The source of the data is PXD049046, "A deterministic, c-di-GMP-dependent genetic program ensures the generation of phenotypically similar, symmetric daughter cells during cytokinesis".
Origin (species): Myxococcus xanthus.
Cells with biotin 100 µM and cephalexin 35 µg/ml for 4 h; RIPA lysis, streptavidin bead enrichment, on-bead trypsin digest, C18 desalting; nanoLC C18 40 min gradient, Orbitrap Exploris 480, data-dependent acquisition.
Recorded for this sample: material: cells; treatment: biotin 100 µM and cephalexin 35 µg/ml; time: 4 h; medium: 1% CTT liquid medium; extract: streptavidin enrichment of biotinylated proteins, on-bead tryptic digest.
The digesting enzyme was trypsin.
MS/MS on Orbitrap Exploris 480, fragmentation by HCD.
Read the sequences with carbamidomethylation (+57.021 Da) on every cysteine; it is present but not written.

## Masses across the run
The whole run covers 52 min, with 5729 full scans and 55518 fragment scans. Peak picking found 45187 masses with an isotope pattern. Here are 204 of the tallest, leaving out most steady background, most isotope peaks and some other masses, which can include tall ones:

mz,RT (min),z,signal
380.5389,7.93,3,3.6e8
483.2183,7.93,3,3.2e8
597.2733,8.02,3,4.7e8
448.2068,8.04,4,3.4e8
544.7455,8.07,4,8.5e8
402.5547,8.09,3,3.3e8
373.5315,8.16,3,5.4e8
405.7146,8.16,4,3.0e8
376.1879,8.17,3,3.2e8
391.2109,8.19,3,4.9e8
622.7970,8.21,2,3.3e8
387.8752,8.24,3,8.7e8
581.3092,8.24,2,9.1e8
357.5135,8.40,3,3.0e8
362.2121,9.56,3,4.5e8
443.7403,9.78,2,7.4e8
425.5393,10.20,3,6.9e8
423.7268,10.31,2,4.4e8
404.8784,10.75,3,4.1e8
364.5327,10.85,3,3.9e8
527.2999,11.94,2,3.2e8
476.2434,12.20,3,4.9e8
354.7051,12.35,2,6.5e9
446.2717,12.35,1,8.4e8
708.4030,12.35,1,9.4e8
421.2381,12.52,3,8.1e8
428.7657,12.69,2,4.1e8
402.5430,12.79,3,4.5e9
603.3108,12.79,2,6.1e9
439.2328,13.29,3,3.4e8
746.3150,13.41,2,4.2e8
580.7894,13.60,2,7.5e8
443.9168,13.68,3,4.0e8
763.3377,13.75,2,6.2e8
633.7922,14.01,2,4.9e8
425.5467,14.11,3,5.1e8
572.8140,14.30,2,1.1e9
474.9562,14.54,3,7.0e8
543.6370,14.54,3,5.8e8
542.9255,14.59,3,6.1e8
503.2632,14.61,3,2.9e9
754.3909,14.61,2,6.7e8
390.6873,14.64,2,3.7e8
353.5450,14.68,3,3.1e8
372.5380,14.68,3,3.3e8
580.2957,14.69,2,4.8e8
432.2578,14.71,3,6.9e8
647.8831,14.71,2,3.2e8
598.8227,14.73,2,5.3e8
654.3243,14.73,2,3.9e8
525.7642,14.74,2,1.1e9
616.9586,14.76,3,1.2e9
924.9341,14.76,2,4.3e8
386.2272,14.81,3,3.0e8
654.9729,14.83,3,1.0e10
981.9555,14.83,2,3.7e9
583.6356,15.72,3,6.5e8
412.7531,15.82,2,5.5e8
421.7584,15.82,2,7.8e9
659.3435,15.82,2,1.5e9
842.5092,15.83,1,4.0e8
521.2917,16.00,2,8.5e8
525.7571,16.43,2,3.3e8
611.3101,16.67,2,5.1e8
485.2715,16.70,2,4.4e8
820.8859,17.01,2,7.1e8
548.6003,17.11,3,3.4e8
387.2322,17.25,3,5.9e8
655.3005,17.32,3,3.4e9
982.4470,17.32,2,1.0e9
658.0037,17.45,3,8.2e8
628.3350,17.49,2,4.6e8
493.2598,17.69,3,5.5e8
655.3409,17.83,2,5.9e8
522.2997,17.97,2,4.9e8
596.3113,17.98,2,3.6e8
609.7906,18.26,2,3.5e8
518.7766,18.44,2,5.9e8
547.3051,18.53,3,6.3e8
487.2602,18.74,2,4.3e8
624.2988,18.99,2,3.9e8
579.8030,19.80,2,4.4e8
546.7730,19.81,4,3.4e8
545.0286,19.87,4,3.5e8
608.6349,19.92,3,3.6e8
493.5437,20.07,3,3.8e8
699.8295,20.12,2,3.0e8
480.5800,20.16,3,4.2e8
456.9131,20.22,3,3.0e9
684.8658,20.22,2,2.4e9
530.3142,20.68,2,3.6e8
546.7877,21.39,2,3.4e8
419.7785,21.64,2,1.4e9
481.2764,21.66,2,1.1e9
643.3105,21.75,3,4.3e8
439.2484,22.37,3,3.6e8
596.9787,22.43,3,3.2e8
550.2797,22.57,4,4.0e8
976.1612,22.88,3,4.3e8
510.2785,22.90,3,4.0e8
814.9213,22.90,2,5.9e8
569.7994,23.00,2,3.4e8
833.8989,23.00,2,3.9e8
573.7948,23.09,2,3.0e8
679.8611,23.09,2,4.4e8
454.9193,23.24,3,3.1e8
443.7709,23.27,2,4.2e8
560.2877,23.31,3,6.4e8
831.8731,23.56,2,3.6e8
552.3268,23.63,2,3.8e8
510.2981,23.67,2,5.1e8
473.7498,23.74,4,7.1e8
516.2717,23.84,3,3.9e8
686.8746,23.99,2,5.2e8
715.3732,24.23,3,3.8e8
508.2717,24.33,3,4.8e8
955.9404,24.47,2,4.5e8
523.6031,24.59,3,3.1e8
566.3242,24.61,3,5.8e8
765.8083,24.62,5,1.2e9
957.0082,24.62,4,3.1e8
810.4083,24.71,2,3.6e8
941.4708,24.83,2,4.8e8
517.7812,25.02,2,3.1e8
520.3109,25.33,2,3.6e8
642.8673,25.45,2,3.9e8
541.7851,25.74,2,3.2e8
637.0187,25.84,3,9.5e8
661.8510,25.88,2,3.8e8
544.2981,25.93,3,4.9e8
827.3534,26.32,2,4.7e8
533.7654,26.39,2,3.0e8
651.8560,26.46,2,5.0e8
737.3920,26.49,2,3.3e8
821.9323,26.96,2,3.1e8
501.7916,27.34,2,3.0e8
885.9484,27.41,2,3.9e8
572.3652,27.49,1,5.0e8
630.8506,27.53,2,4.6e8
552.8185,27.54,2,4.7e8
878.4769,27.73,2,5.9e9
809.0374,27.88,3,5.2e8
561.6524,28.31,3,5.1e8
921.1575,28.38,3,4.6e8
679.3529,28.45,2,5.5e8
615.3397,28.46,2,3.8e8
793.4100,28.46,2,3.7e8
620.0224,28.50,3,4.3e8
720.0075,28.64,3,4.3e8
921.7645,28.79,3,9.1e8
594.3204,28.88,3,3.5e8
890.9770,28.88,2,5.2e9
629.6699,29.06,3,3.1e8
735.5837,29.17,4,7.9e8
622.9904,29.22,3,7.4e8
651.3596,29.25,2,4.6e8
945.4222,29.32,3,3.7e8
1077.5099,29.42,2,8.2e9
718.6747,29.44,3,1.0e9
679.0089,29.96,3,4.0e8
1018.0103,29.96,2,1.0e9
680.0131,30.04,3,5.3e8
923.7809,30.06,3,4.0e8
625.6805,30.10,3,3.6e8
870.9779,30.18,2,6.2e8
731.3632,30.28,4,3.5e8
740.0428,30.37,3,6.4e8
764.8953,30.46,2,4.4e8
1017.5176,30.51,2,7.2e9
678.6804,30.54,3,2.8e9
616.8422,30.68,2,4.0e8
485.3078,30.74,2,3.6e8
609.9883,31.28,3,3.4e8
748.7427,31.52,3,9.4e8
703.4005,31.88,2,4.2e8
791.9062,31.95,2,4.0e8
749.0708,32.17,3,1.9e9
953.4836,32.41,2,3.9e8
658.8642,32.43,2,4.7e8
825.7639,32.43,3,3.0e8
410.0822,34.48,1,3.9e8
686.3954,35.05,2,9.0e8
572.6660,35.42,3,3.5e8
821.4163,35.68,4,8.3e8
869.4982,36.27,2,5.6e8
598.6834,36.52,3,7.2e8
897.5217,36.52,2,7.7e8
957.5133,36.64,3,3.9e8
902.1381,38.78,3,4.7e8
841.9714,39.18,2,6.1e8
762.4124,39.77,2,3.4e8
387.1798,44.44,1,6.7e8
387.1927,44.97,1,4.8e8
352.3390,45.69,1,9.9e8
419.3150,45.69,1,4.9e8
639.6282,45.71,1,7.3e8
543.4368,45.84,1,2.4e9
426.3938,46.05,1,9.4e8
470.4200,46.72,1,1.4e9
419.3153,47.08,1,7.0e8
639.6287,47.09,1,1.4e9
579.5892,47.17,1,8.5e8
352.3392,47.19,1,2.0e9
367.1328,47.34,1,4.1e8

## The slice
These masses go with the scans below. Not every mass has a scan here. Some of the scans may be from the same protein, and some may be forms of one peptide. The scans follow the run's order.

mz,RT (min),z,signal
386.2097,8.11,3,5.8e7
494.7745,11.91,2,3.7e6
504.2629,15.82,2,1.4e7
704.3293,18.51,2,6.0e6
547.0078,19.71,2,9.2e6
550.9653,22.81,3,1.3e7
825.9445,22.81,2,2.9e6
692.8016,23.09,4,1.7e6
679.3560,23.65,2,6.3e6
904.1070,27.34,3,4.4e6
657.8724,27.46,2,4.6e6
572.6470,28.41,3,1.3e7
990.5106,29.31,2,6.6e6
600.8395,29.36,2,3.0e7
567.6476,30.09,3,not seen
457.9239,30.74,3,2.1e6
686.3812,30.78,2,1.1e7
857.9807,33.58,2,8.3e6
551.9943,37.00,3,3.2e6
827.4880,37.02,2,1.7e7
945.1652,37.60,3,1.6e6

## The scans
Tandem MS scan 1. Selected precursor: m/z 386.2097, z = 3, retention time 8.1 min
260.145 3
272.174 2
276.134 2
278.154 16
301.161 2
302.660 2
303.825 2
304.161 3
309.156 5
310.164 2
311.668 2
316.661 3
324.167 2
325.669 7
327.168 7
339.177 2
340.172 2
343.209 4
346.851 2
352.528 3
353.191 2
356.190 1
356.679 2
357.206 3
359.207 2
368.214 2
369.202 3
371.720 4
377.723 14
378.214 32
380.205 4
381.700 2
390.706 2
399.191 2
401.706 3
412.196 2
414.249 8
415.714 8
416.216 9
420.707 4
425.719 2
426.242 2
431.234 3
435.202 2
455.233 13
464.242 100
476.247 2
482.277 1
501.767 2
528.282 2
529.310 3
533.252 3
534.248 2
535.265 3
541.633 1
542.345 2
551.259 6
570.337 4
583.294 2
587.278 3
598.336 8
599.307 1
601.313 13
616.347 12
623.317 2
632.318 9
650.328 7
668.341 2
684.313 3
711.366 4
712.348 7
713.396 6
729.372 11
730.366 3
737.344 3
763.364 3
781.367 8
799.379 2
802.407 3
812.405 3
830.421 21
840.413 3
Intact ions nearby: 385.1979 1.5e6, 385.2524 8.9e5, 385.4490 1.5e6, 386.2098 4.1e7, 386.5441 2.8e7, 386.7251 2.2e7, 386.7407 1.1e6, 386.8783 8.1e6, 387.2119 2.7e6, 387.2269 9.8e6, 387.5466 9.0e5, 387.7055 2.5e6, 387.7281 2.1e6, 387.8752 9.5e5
Proposed peptide: TKPTQHSVMK (confidence 99%)
Source protein: CTP synthase (pyrG, Q1DDB7)
Fragment ions: y2-H2O = 260.145, y2 = 278.154, y5 2+ = 301.161, PTQ-H2O internal = 309.156, HSV internal = 324.167, PTQ internal = 327.168, y9 3+ = 352.528, y6-NH3 2+ = 356.679, prec-H2O 3+ = 380.205, b7-H2O 2+ = 381.700, b7 2+ = 390.706, y7 2+ = 415.714, y7 2+ M+1 = 416.216, b8-H2O 2+ = 431.234, y8-H2O 2+ = 455.233, y8 2+ = 464.242, PTQHS internal = 551.259, y5 = 601.313, PTQHSV internal = 650.328, y6-H2O = 711.366, y6-NH3 = 712.348, y6 = 729.372, y7-H2O = 812.405, y7 = 830.421
Probably mixed in: RSLGPSR, 2+, precursor 386.73. Ions: y3 = 359.207, b4 = 414.249, y5 = 529.310, b6 = 598.336, y6 = 616.347

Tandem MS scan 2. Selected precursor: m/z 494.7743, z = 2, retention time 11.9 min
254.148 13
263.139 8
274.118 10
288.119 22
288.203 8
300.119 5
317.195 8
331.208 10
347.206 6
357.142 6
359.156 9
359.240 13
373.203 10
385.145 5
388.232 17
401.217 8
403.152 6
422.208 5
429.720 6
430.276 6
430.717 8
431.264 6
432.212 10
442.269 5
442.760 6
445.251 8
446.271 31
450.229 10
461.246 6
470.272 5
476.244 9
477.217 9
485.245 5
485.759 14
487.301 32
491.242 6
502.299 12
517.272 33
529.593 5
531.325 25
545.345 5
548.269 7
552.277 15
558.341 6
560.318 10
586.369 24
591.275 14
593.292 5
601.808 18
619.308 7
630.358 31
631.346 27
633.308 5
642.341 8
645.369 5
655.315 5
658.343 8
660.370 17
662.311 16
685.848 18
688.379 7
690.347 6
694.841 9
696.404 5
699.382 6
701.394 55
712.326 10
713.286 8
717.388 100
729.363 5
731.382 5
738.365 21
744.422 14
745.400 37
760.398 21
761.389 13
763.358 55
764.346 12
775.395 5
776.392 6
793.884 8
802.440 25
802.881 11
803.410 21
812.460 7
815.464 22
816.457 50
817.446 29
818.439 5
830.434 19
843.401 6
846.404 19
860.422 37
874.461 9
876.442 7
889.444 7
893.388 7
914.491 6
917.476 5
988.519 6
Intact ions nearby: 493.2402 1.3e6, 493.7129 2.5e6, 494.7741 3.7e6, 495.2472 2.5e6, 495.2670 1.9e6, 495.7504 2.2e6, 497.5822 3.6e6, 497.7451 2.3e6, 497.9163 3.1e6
Proposed peptide: ATVGETVVGR (confidence 99%)
Source protein: UDP-3-O-acylglucosamine N-acyltransferase (lpxD, Q1D385)
Fragment ions: b3-H2O = 254.148, y3 = 331.208, y4 = 430.276, y5 = 531.325, b7 = 658.343, y6 = 660.370, y7-H2O = 699.382, y7 = 717.388, y8 = 816.457
Probably mixed in: LLTADETAR, 2+, precursor 495.27. Ions: y3 = 347.206, y4 = 476.244, y5 = 591.275, y6 = 662.311, y7 = 763.358, y8 = 876.442

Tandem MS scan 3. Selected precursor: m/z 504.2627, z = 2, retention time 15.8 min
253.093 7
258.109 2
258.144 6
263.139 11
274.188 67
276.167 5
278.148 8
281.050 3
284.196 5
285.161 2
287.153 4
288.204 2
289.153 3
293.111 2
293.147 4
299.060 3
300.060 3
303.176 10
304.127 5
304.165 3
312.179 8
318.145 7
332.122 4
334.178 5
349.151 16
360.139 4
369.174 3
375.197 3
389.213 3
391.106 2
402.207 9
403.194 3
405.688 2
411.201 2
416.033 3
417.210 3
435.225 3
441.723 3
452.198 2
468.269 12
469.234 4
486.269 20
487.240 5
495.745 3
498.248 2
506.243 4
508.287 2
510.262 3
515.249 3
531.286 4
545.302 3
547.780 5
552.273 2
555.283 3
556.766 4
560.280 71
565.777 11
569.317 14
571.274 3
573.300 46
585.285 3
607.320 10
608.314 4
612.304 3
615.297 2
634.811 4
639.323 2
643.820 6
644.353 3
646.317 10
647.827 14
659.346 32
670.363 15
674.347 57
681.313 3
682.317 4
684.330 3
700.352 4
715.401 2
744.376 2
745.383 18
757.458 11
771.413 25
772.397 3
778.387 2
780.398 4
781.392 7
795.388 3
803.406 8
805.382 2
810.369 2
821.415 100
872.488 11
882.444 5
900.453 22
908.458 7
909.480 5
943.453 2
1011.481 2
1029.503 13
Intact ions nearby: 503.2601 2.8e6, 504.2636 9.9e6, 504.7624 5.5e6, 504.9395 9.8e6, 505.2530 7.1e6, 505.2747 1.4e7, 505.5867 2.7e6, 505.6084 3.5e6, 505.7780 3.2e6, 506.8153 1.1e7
Proposed peptide: SVFTSPDVR (confidence 99%)
Source protein: CTP synthase (pyrG, Q1DDB7)
Fragment ions: y2 = 274.188, y5-H2O 2+ = 278.148, y5 2+ = 287.153, b3 = 334.178, y3 = 389.213, y7-H2O 2+ = 402.207, b4-H2O = 417.210, b4 = 435.225, y4 = 486.269, prec-NH3 2+ = 495.745, y5 = 573.300, y6 = 674.347, y7-H2O = 803.406, y7 = 821.415
Probably mixed in: ILGVTEETTTGVHR, 3+, precursor 504.94. Ions: b3 = 284.196, y2 = 312.179, y4 = 468.269, y5 = 569.317, y6 = 670.363, y7 = 771.413, y8 = 900.453, y9 = 1029.503

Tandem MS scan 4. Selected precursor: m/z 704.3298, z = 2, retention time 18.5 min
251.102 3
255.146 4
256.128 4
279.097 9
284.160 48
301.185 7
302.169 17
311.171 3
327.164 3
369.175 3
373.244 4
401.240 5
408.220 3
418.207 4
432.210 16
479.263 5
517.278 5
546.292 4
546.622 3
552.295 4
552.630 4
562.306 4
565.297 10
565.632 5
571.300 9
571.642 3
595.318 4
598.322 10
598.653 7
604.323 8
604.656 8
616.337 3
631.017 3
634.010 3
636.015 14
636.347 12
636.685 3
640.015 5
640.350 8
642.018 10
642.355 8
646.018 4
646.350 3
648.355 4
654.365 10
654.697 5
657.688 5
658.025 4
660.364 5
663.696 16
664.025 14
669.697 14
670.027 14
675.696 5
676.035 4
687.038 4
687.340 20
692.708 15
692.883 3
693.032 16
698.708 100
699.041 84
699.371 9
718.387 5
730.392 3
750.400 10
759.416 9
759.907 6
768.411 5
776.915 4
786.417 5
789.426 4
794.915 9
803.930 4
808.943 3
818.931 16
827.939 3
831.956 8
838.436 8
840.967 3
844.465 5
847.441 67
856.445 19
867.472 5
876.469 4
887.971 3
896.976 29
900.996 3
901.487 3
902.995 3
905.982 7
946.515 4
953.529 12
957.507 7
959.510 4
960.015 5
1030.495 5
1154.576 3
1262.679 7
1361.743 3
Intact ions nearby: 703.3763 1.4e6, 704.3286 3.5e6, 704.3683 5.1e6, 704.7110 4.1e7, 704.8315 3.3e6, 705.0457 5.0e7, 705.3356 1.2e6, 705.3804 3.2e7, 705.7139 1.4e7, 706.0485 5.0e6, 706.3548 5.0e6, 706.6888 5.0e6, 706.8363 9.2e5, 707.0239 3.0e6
Proposed peptide: YDVGNENVVYVH (confidence 80%); or another sequence or form (confidence 20%)
Source protein: CTP synthase (pyrG, Q1DDB7), if the peptide is right
Fragment ions: a2 = 251.102, y2 = 255.146, b2 = 279.097, y3 = 418.207, y4 = 517.278, y10 2+ = 565.297, y5 = 616.337, y6 = 730.392, y9 = 1030.495

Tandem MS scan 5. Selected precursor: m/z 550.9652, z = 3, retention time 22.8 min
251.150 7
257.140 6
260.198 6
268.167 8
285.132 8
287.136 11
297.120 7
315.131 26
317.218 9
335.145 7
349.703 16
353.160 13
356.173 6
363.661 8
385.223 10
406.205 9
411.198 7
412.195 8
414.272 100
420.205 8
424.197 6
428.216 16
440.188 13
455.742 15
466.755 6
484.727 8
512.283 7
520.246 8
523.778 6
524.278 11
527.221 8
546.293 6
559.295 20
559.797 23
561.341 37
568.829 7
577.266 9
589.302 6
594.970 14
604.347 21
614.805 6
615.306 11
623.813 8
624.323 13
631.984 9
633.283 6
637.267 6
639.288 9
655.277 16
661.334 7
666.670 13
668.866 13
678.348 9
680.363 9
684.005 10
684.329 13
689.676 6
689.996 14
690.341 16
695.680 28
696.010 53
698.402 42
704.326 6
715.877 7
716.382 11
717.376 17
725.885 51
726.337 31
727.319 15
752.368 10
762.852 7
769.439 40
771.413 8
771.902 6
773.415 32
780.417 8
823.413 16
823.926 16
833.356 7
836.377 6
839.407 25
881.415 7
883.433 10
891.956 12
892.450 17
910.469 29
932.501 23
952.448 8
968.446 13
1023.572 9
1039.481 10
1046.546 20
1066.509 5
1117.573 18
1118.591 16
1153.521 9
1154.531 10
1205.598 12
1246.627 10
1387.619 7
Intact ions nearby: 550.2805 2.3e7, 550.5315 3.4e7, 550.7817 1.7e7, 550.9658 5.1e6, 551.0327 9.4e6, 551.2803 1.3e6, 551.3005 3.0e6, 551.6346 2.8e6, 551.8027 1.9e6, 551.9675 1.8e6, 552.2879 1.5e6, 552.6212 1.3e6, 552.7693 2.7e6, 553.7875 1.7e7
Proposed peptide: SLNEALLHGGIANDVK (confidence 99%)
Source protein: CTP synthase (pyrG, Q1DDB7)
Fragment ions: y9 2+ = 455.742, y10 2+ = 512.283, y5 = 546.293, y11 2+ = 568.829, y12 2+ = 604.347, y13 2+ = 668.866, y7 = 716.382, y14-NH3 2+ = 717.376, y14 2+ = 725.885, y8 = 773.415, y9-H2O = 892.450, y9 = 910.469, y10 = 1023.572
Probably mixed in: LSSQHSQALEANYAHFPGLK, 4+, precursor 550.28. Ions: y2 = 260.198, y3 = 317.218, y4 = 414.272, y5 = 561.341, y6 = 698.402, y7 = 769.439, b8 = 839.407, y8 = 932.501, y9 = 1046.546, y11 = 1246.627

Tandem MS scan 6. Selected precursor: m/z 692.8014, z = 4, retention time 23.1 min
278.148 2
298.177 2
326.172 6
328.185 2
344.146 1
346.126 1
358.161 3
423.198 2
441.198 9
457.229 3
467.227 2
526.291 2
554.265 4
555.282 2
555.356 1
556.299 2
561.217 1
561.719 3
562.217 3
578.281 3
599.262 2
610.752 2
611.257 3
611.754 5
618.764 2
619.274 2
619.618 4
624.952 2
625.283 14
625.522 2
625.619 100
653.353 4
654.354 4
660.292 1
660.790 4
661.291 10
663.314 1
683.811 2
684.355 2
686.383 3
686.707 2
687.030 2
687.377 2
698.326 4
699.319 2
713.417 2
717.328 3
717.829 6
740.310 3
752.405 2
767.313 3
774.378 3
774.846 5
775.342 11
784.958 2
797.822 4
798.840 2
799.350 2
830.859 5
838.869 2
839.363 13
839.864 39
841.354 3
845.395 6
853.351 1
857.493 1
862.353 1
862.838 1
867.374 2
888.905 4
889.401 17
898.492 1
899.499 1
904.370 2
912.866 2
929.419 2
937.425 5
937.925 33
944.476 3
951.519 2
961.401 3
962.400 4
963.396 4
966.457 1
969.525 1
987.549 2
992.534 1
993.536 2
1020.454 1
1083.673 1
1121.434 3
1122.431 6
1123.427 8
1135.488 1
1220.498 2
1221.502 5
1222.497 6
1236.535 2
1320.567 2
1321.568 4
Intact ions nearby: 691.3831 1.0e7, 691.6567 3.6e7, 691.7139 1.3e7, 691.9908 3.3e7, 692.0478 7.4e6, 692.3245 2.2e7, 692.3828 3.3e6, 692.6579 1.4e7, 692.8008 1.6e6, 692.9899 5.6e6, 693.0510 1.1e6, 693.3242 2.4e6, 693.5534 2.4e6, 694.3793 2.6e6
Proposed peptide: FQHGEVFVTEDGGETDMDLGHYER (confidence 90%)
Source protein: CTP synthase (pyrG, Q1DDB7)
Fragment ions: b7 2+ = 423.198, y3 = 467.227, b5 = 599.262, y10 2+ = 618.764, b6 = 698.326, y13 2+ = 740.310, y6 = 774.378, y14 2+ = 797.822, b7 = 845.395, y15-H2O 2+ = 853.351, y15 2+ = 862.353, y7 = 889.401, y16-NH3 2+ = 904.370, y16 2+ = 912.866, b8 = 944.476, y17 2+ = 962.400, y8 = 1020.454, y9 = 1135.488, y10 = 1236.535

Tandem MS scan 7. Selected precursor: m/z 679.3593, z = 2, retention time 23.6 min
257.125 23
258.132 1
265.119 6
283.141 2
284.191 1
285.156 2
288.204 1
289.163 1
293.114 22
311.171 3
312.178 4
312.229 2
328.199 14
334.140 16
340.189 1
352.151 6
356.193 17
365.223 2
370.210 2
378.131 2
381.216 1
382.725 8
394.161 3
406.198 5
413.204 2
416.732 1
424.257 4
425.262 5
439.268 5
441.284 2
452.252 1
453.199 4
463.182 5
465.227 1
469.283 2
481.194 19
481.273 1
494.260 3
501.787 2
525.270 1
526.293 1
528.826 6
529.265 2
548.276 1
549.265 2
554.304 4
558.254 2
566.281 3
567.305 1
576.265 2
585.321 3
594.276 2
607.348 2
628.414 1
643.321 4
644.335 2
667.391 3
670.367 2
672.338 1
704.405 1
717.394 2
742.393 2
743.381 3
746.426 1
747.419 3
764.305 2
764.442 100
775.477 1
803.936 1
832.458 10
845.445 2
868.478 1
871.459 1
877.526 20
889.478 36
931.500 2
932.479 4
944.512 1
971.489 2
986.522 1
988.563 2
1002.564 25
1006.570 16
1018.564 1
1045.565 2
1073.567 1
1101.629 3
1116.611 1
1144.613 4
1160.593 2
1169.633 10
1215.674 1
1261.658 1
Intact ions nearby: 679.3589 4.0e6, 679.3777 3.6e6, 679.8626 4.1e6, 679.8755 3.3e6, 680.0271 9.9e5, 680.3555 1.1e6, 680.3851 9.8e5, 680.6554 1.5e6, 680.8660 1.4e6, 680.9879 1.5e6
Proposed peptide: STYELPLELHR (confidence 99%)
Source protein: CTP synthase (pyrG, Q1DDB7)
Fragment ions: TY internal = 265.119, YE internal = 293.114, y2 = 312.178, b3-H2O = 334.140, ELP internal = 340.189, b3 = 352.151, y6 2+ = 382.725, TYE internal = 394.161, YEL internal = 406.198, y3 = 425.262, y7 2+ = 439.268, a4 = 453.199, b4-H2O = 463.182, b4 = 481.194, y4 = 554.304, a5 = 566.281, b5-H2O = 576.265, y9 2+ = 585.321, b5 = 594.276, y5 = 667.391, y6-H2O = 746.426, y6-NH3 = 747.419, y6 = 764.442, y7 = 877.526, y8-H2O = 988.563, y8 = 1006.570, y9 = 1169.633

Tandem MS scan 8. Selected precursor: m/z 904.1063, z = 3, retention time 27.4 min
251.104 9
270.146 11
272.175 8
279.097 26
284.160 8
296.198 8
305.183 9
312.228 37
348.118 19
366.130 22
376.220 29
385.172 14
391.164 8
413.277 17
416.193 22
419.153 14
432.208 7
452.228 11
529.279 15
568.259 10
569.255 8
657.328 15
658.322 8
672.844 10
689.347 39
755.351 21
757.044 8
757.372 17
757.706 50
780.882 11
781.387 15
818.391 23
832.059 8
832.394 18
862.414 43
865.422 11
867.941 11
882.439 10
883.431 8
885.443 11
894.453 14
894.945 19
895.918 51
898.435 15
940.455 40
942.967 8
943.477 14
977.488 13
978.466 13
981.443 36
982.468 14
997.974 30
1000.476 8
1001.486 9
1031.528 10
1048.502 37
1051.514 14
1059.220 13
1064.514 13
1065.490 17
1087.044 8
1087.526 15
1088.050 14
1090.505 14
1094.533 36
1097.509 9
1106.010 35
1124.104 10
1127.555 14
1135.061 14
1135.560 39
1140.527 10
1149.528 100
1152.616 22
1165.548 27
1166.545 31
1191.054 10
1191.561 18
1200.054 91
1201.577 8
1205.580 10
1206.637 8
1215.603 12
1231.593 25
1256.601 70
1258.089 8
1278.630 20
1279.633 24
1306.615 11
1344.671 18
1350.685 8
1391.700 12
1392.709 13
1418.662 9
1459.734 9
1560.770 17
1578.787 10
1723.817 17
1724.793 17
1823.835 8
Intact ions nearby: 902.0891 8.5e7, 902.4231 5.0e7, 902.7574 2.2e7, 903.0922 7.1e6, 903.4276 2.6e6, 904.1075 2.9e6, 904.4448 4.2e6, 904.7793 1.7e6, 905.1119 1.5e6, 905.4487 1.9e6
Proposed peptide: VVLTSDTDGVYTDLHLYEPTDASAK (confidence 99%)
Source protein: DUF2135 domain-containing protein (HNV28_31040, A0A7Y4INV4)
Fragment ions: y3 = 305.183, b3 = 312.228, y4 = 376.220, PTDA internal = 385.172, b4 = 413.277, y12 2+ = 672.844, y7 = 689.347, y14 2+ = 780.882, y14 2+ M+1 = 781.387, y8 = 818.391, y15 2+ = 862.414, b16 2+ = 865.422, prec-NH3 3+ = 898.435, y17 2+ = 940.455, y9 = 981.443, y18 2+ = 997.974, y19 2+ = 1048.502, y10 = 1094.533, y20-NH3 2+ = 1097.509, y20 2+ = 1106.010, y21-H2O 2+ = 1140.527, y21 2+ = 1149.528, y22-H2O 2+ = 1191.054, y22-H2O 2+ M+1 = 1191.561, y22 2+ = 1200.054, y11 = 1231.593, y23 2+ = 1256.601, y12 = 1344.671, y13 = 1459.734, y14 = 1560.770, y15 = 1723.817

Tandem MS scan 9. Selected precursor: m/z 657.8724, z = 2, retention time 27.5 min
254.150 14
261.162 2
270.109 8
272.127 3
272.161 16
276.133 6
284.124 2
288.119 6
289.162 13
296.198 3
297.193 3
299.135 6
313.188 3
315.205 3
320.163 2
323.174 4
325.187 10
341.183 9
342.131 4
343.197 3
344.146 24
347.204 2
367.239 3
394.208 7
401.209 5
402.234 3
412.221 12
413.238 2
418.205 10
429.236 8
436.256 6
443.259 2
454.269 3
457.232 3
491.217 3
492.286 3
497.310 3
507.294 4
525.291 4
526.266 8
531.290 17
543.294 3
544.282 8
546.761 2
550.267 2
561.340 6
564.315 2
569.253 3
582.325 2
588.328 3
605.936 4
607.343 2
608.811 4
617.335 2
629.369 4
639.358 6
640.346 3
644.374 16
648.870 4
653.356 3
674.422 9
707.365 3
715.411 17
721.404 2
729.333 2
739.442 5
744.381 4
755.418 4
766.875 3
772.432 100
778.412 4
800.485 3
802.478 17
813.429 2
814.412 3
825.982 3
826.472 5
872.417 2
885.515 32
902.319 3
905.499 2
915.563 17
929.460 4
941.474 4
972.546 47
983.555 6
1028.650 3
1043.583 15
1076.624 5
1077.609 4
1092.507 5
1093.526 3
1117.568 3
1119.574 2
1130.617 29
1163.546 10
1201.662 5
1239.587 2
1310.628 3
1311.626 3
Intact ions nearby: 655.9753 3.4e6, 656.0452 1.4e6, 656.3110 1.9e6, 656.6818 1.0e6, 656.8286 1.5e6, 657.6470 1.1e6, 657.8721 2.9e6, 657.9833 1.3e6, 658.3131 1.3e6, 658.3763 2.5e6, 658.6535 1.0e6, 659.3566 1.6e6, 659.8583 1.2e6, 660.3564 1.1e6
Proposed peptide: LASASIGALLENR (confidence 99%)
Source protein: CTP synthase (pyrG, Q1DDB7)
Fragment ions: b3-H2O = 254.150, b3 = 272.161, y2 = 289.162, a4 = 315.205, b4-H2O = 325.187, b4 = 343.197, b5-H2O = 412.221, y3 = 418.205, y8 2+ = 443.259, y4 = 531.290, b7-H2O = 582.325, y5 = 644.374, prec-H2O 2+ = 648.870, b8-H2O = 653.356, y6 = 715.411, y7 = 772.432, y8 = 885.515, y9 = 972.546, y10 = 1043.583, y11 = 1130.617, y12 = 1201.662

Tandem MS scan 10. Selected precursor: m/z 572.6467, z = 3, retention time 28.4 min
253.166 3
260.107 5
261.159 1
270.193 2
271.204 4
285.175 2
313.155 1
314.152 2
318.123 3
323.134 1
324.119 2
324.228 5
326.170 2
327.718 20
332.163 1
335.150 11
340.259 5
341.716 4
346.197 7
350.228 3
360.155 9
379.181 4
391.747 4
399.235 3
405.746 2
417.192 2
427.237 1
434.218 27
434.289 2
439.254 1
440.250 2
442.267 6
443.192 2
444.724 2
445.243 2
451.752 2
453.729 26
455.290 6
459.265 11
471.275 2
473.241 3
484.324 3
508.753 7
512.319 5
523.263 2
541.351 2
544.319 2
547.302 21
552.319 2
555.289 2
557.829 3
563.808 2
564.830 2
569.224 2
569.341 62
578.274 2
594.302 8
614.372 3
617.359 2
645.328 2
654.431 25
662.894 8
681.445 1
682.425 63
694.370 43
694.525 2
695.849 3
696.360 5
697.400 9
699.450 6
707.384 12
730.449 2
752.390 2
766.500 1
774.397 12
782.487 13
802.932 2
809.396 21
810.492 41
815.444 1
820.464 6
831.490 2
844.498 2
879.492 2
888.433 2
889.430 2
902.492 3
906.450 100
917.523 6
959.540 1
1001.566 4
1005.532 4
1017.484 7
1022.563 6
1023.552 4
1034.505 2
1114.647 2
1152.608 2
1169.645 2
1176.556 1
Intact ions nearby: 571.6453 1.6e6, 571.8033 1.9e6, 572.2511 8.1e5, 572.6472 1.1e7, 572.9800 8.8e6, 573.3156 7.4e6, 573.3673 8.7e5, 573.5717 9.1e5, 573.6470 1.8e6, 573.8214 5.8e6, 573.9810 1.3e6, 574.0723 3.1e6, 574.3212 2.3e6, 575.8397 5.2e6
Proposed peptide: LREIGIQPDFLVCR (confidence 99%)
Source protein: CTP synthase (pyrG, Q1DDB7)
Fragment ions: b2-NH3 = 253.166, VC internal = 260.107, FL internal = 261.159, b2 = 270.193, b5 2+ = 285.175, y2-NH3 = 318.123, y2 = 335.150, b6 2+ = 341.716, PDF internal = 360.155, b3 = 399.235, b7 2+ = 405.746, y3-NH3 = 417.192, y3 = 434.218, y7-H2O 2+ = 444.724, y7 2+ = 453.729, PDFL internal = 473.241, a4 = 484.324, y8-H2O 2+ = 508.753, b4 = 512.319, y4 = 547.302, b5-NH3 = 552.319, b5 = 569.341, y10-NH3 2+ = 594.302, a6 = 654.431, b6 = 682.425, y5 = 694.370, y6 = 809.396, y7-H2O = 888.433, y7-NH3 = 889.430, y7 = 906.450, b9-NH3 = 1005.532, y8-NH3 = 1017.484, b9 = 1022.563, y8 = 1034.505, b10-NH3 = 1152.608

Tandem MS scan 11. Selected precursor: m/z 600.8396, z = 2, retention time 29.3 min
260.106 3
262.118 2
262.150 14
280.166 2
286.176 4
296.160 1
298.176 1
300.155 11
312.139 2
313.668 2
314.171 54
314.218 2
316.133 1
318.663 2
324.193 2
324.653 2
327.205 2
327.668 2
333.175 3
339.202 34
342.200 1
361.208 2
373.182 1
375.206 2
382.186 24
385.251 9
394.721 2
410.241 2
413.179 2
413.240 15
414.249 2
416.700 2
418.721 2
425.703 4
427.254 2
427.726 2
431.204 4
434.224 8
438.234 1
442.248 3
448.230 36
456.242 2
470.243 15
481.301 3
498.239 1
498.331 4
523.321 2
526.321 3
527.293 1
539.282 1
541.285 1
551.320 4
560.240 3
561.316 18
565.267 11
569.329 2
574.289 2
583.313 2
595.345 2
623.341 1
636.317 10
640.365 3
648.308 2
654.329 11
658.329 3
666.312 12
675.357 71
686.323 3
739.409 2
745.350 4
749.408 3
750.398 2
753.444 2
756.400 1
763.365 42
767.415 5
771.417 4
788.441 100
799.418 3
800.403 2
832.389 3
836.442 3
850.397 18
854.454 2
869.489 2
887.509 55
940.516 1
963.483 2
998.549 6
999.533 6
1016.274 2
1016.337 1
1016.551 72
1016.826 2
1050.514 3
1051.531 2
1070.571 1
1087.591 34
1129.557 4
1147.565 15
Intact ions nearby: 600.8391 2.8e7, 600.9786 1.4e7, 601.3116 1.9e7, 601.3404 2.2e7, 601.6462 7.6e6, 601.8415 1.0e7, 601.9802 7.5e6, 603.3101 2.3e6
Proposed peptide: LAEVLNIWSR (confidence 99%)
Source protein: CTP synthase (pyrG, Q1DDB7)
Fragment ions: y2 = 262.150, a3 = 286.176, b3-H2O = 296.160, AEV internal = 300.155, b3 = 314.171, EVL-H2O internal = 324.193, VLN internal = 327.205, EVL internal = 342.200, y6 2+ = 394.721, b4 = 413.240, y3-NH3 = 431.204, y3 = 448.230, EVLN internal = 456.242, a5 = 498.331, b5 = 526.321, y4 = 561.316, b6-NH3 = 623.341, b6 = 640.365, y5-NH3 = 658.329, y5 = 675.357, b7 = 753.444, y6-NH3 = 771.417, y6 = 788.441, y7-H2O = 869.489, y7 = 887.509, y8-H2O = 998.549, y8-NH3 = 999.533, y8 = 1016.551, y9-NH3 = 1070.571, y9 = 1087.591
Probably mixed in: AIPIQMPSLSPTMTEGK, 3+, precursor 600.97. Ions: y3 = 333.175, y4 = 434.224, b5 = 523.321, y5 = 565.267, y6 = 666.312, y7 = 763.365, y8 = 850.397, y9 = 963.483, y10 = 1050.514, y11 = 1147.565

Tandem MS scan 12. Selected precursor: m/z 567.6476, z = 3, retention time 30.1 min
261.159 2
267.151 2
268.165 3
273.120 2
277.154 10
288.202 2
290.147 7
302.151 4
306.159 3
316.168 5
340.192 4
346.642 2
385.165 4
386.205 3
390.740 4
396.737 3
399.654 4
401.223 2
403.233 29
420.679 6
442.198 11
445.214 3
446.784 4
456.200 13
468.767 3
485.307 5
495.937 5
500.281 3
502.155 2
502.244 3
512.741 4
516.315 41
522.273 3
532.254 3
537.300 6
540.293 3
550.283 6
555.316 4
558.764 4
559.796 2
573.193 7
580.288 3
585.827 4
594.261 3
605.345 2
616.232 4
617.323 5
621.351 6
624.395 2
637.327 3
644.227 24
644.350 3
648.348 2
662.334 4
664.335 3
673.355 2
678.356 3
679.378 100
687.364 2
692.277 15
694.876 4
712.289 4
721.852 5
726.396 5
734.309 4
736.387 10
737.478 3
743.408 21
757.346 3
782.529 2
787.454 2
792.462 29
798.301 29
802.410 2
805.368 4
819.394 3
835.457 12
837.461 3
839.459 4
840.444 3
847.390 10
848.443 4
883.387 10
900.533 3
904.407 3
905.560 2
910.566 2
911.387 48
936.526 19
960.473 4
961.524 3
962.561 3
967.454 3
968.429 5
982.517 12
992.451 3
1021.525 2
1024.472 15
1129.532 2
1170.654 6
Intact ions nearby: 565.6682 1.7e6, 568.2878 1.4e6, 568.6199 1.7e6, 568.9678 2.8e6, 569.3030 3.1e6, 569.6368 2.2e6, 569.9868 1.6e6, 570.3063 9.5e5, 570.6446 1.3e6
Proposed peptide: SKPFAPHPLFSGFIR (confidence 90%)
Source protein: CTP synthase (pyrG, Q1DDB7)
Fragment ions: y2 = 288.202, b6-NH3 2+ = 306.159, y8 2+ = 468.767, y13 3+ = 495.937, y9 2+ = 537.300, y10 2+ = 585.827, y11 2+ = 621.351, y12 2+ = 694.876, y6 = 726.396, y13 2+ = 743.408, y8 = 936.526, y10 = 1170.654
Probably mixed in: GM[+15.9949]CHAAPGIIYLLDR, 3+, precursor 568.29. Ions: y2 = 290.147, y3 = 403.233, b4 = 502.155, y4 = 516.315, b5 = 573.193, b6 = 644.227, y5 = 679.378, y6 = 792.462, b8 = 798.301, b9 = 911.387, b10 = 1024.472

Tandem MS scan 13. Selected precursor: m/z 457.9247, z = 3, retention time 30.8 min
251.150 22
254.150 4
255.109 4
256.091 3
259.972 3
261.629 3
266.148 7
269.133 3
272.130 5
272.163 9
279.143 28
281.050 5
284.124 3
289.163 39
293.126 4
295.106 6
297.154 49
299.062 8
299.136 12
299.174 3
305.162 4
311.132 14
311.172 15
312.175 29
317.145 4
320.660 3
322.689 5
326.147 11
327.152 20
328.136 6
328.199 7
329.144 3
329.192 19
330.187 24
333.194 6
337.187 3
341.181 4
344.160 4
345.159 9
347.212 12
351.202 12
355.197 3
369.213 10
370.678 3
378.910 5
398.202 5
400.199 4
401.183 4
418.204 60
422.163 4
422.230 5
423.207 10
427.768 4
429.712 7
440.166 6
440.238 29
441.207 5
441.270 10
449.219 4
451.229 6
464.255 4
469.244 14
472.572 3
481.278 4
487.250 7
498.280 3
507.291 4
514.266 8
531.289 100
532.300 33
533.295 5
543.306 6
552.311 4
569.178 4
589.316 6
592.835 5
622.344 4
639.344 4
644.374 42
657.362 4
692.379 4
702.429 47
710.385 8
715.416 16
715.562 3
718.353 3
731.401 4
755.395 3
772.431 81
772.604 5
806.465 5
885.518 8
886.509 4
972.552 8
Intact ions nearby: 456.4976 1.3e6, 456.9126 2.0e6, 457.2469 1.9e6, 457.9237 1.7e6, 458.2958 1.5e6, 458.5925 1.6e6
Relative to scan 9, the neutral mass is about 57.02 Da heavier. Recurring here: scan 9's y2, y3, y4, y5, y6, y7, y8 and y9.
Proposed peptide: GLASASIGALLENR (confidence 99%)
Source protein: CTP synthase (pyrG, Q1DDB7)
Fragment ions: LAS-H2O internal = 254.150, y4 2+ = 266.148, LAS internal = 272.163, y2 = 289.163, b4-H2O = 311.172, ASAS internal = 317.145, y5 2+ = 322.689, y3-H2O = 400.199, y3-NH3 = 401.183, y3 = 418.204, b6-H2O = 469.244, b6 = 487.250, y4-NH3 = 514.266, y4 = 531.289, b8-H2O = 639.344, y5 = 644.374, b8 = 657.362, b9-H2O = 710.385, y6 = 715.416, y7 = 772.431, y8 = 885.518, y9 = 972.552

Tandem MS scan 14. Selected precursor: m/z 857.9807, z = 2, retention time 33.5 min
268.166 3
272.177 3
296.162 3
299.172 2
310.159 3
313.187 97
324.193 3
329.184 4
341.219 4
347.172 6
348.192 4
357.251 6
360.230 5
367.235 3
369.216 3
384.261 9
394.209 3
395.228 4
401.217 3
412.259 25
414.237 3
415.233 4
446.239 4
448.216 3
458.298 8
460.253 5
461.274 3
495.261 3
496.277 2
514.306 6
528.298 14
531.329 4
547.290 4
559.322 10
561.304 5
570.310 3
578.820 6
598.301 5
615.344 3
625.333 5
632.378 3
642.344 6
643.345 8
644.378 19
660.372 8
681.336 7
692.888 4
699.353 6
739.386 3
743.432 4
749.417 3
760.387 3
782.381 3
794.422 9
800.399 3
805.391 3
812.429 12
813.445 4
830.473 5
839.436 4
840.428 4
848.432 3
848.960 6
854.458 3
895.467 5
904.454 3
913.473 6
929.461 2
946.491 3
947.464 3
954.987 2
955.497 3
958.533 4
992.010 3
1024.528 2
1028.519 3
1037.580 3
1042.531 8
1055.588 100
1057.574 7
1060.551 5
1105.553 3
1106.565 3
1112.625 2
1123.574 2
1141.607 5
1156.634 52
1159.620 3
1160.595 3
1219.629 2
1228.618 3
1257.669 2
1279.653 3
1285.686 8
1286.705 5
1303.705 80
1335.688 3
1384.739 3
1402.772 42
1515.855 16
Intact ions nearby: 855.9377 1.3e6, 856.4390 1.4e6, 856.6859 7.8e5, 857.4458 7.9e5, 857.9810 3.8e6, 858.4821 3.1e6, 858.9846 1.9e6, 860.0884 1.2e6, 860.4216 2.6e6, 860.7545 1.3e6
Proposed peptide: AQIVFTPQSVWTLPK (confidence 99%)
Source protein: Lipoprotein (HNV28_08265, A0A7Y4IFQ1)
Fragment ions: b3-NH3 = 296.162, b3 = 313.187, QIV internal = 341.219, VFT internal = 348.192, y3 = 357.251, IVF internal = 360.230, a4 = 384.261, b4-NH3 = 395.228, WTL internal = 401.217, b4 = 412.259, y4 = 458.298, IVFT internal = 461.274, y9 2+ = 528.298, a5 = 531.329, b5 = 559.322, y10-NH3 2+ = 570.310, y10 2+ = 578.820, PQSVW internal = 598.301, a6 = 632.378, b6-NH3 = 643.345, y5 = 644.378, b6 = 660.372, y12-H2O 2+ = 692.888, y13-H2O 2+ = 749.417, y7-NH3 = 813.445, y7 = 830.473, b9-NH3 = 955.497, y8 = 958.533, y9-H2O = 1037.580, y9 = 1055.588, y10 = 1156.634, b11 = 1257.669, y11-H2O = 1285.686, y11 = 1303.705, y12 = 1402.772, y13 = 1515.855

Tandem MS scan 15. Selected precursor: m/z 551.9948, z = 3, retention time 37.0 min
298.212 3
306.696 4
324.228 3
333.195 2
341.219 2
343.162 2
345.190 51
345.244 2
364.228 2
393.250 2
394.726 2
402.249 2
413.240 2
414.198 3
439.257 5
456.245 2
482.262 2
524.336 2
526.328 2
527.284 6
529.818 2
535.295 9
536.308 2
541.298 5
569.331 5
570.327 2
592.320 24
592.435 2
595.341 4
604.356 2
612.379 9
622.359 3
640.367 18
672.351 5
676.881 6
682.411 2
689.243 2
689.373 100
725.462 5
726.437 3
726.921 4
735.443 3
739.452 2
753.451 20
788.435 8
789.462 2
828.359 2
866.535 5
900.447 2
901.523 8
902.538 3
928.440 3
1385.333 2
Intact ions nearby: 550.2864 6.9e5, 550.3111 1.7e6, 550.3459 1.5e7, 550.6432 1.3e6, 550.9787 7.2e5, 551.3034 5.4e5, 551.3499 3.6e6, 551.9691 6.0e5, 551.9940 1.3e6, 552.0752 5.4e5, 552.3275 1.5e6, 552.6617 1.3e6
Proposed peptide: LLAGVDAILVPGGFGVR (confidence 99%)
Source protein: CTP synthase (pyrG, Q1DDB7)
Fragment ions: b3 = 298.212, LAGV internal = 341.219, AGVD internal = 343.162, y7 2+ = 345.190, y8 2+ = 394.726, DAIL internal = 413.240, y5 = 535.295, b6 = 569.331, y6 = 592.320, b7-H2O = 622.359, b7 = 640.367, y7-NH3 = 672.351, y7 = 689.373, b8-H2O = 735.443, b8 = 753.451, y8 = 788.435, b9 = 866.535, y9 = 901.523

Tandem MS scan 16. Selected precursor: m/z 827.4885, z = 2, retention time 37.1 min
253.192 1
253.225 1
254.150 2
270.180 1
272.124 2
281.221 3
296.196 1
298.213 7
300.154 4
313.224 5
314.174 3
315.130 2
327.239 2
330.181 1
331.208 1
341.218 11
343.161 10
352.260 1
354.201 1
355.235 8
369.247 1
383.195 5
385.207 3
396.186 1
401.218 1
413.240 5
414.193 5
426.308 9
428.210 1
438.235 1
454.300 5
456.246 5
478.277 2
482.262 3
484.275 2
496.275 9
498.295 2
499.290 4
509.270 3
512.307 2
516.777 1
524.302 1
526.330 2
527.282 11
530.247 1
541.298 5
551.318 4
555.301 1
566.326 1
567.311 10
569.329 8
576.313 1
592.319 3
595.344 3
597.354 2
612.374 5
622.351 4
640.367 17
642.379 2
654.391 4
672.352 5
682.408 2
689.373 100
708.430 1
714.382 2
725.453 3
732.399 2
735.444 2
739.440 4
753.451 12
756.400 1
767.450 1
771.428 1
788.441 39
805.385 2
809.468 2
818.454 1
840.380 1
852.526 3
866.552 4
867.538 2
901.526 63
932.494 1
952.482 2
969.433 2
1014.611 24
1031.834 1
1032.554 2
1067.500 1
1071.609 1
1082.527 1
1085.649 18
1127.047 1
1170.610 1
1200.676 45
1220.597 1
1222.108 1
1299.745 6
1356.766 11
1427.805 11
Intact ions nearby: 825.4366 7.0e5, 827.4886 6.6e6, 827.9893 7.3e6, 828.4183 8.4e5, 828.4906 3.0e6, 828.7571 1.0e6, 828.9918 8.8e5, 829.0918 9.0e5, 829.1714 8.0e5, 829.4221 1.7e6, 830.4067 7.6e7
The same neutral mass as scan 15, at another charge and at about the same time. Recurring here: scan 15's b3, b6, b7, b8, y6, y7, y8 and y9.
Proposed peptide: LLAGVDAILVPGGFGVR (confidence 99%)
Source protein: CTP synthase (pyrG, Q1DDB7)
Fragment ions: VPG internal = 254.150, GVD internal = 272.124, b3 = 298.213, DAI internal = 300.154, a4 = 327.239, y3 = 331.208, LAGV internal = 341.218, AGVD internal = 343.161, b4 = 355.235, DAIL internal = 413.240, a5 = 426.308, b5 = 454.300, y4 = 478.277, b6-H2O = 551.318, b6 = 569.329, y6 = 592.319, a7 = 612.374, b7-H2O = 622.351, b7 = 640.367, y7-NH3 = 672.352, y7 = 689.373, a8 = 725.453, b8-H2O = 735.444, b8 = 753.451, y8 = 788.441, y9 = 901.526, y10 = 1014.611, y11 = 1085.649, y12 = 1200.676, y13 = 1299.745, y14 = 1356.766, y15 = 1427.805

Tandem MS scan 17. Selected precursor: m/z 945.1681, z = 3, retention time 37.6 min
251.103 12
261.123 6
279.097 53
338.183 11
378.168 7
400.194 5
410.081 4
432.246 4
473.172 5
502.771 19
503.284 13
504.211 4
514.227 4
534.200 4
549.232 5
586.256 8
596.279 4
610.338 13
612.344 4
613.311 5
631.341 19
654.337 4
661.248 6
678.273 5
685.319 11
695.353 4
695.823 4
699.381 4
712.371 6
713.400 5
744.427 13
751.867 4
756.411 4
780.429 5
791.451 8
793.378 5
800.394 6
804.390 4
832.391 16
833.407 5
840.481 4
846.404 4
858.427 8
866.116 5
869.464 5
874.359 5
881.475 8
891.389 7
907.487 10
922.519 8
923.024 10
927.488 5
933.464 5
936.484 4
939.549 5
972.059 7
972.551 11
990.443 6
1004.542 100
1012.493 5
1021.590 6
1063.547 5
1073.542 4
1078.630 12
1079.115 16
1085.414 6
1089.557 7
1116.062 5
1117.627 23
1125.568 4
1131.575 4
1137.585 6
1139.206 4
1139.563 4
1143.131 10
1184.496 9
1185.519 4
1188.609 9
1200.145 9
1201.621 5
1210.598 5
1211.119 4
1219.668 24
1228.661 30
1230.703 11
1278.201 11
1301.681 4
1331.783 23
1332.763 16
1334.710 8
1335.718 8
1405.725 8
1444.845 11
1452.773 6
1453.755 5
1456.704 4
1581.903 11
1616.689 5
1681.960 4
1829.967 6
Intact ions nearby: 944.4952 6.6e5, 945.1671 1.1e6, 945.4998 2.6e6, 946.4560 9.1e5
Proposed peptide: YDVGNENVVYVHLTLLPYIGAAGEVK (confidence 99%)
Source protein: CTP synthase (pyrG, Q1DDB7)
Fragment ions: a2 = 251.103, PY internal = 261.123, b2 = 279.097, b3 = 378.168, y4 = 432.246, y10 2+ = 502.771, y5 = 503.284, b5 = 549.232, y7 = 631.341, b6-NH3 = 661.248, b6 = 678.273, y8 = 744.427, b13 2+ = 751.867, y15 2+ = 791.451, b14-H2O 2+ = 793.378, b8-NH3 = 874.359, b8 = 891.389, y9 = 907.487, y17 2+ = 922.519, y17 2+ M+1 = 923.024, y18 2+ = 972.059, b9 = 990.443, y10 = 1004.542, y19 2+ = 1021.590, y11 = 1117.627, y21 2+ = 1143.131, y22 2+ = 1200.145, b22 2+ = 1201.621, y23-H2O 2+ = 1219.668, y23 2+ = 1228.661, y12 = 1230.703, y24 2+ = 1278.201, y25 2+ = 1335.718, y14 = 1444.845, y15 = 1581.903, b16 = 1829.967

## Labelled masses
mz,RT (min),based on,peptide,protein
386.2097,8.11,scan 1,TKPTQHSVMK,pyrG
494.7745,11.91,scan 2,ATVGETVVGR,lpxD
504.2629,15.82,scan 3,SVFTSPDVR,pyrG
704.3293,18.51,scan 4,YDVGNENVVYVH (uncertain),"pyrG, if the peptide is right"
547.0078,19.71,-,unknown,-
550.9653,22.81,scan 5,SLNEALLHGGIANDVK,pyrG
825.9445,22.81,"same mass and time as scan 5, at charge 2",SLNEALLHGGIANDVK,pyrG
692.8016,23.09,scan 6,FQHGEVFVTEDGGETDMDLGHYER,pyrG
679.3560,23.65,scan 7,STYELPLELHR,pyrG
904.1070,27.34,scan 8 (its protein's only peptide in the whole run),VVLTSDTDGVYTDLHLYEPTDASAK,DUF2135 domain-containing protein (A0A7Y4INV4) (rests on one peptide)
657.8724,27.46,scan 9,LASASIGALLENR,pyrG
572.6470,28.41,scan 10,LREIGIQPDFLVCR,pyrG
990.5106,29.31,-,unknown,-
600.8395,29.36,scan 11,LAEVLNIWSR,pyrG
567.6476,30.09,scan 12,SKPFAPHPLFSGFIR,pyrG
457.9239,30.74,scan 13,GLASASIGALLENR,pyrG
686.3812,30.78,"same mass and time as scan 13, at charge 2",GLASASIGALLENR,pyrG
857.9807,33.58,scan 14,AQIVFTPQSVWTLPK,Lipoprotein (A0A7Y4IFQ1)
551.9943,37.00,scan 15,LLAGVDAILVPGGFGVR,pyrG
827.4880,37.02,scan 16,LLAGVDAILVPGGFGVR,pyrG
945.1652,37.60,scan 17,YDVGNENVVYVHLTLLPYIGAAGEVK,pyrG

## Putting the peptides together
- Scans 1, 3, 5, 6, 7, 9, 10, 11, 12, 13, 15, 16 and 17: 12 peptides of CTP synthase (pyrG, Q1DDB7). These scans cover residues 22-35, 58-81, 165-214, 237-256, 263-272, 311-326, 345-361 and 515-529 of its 546 residues. Scan 4 may belong here too.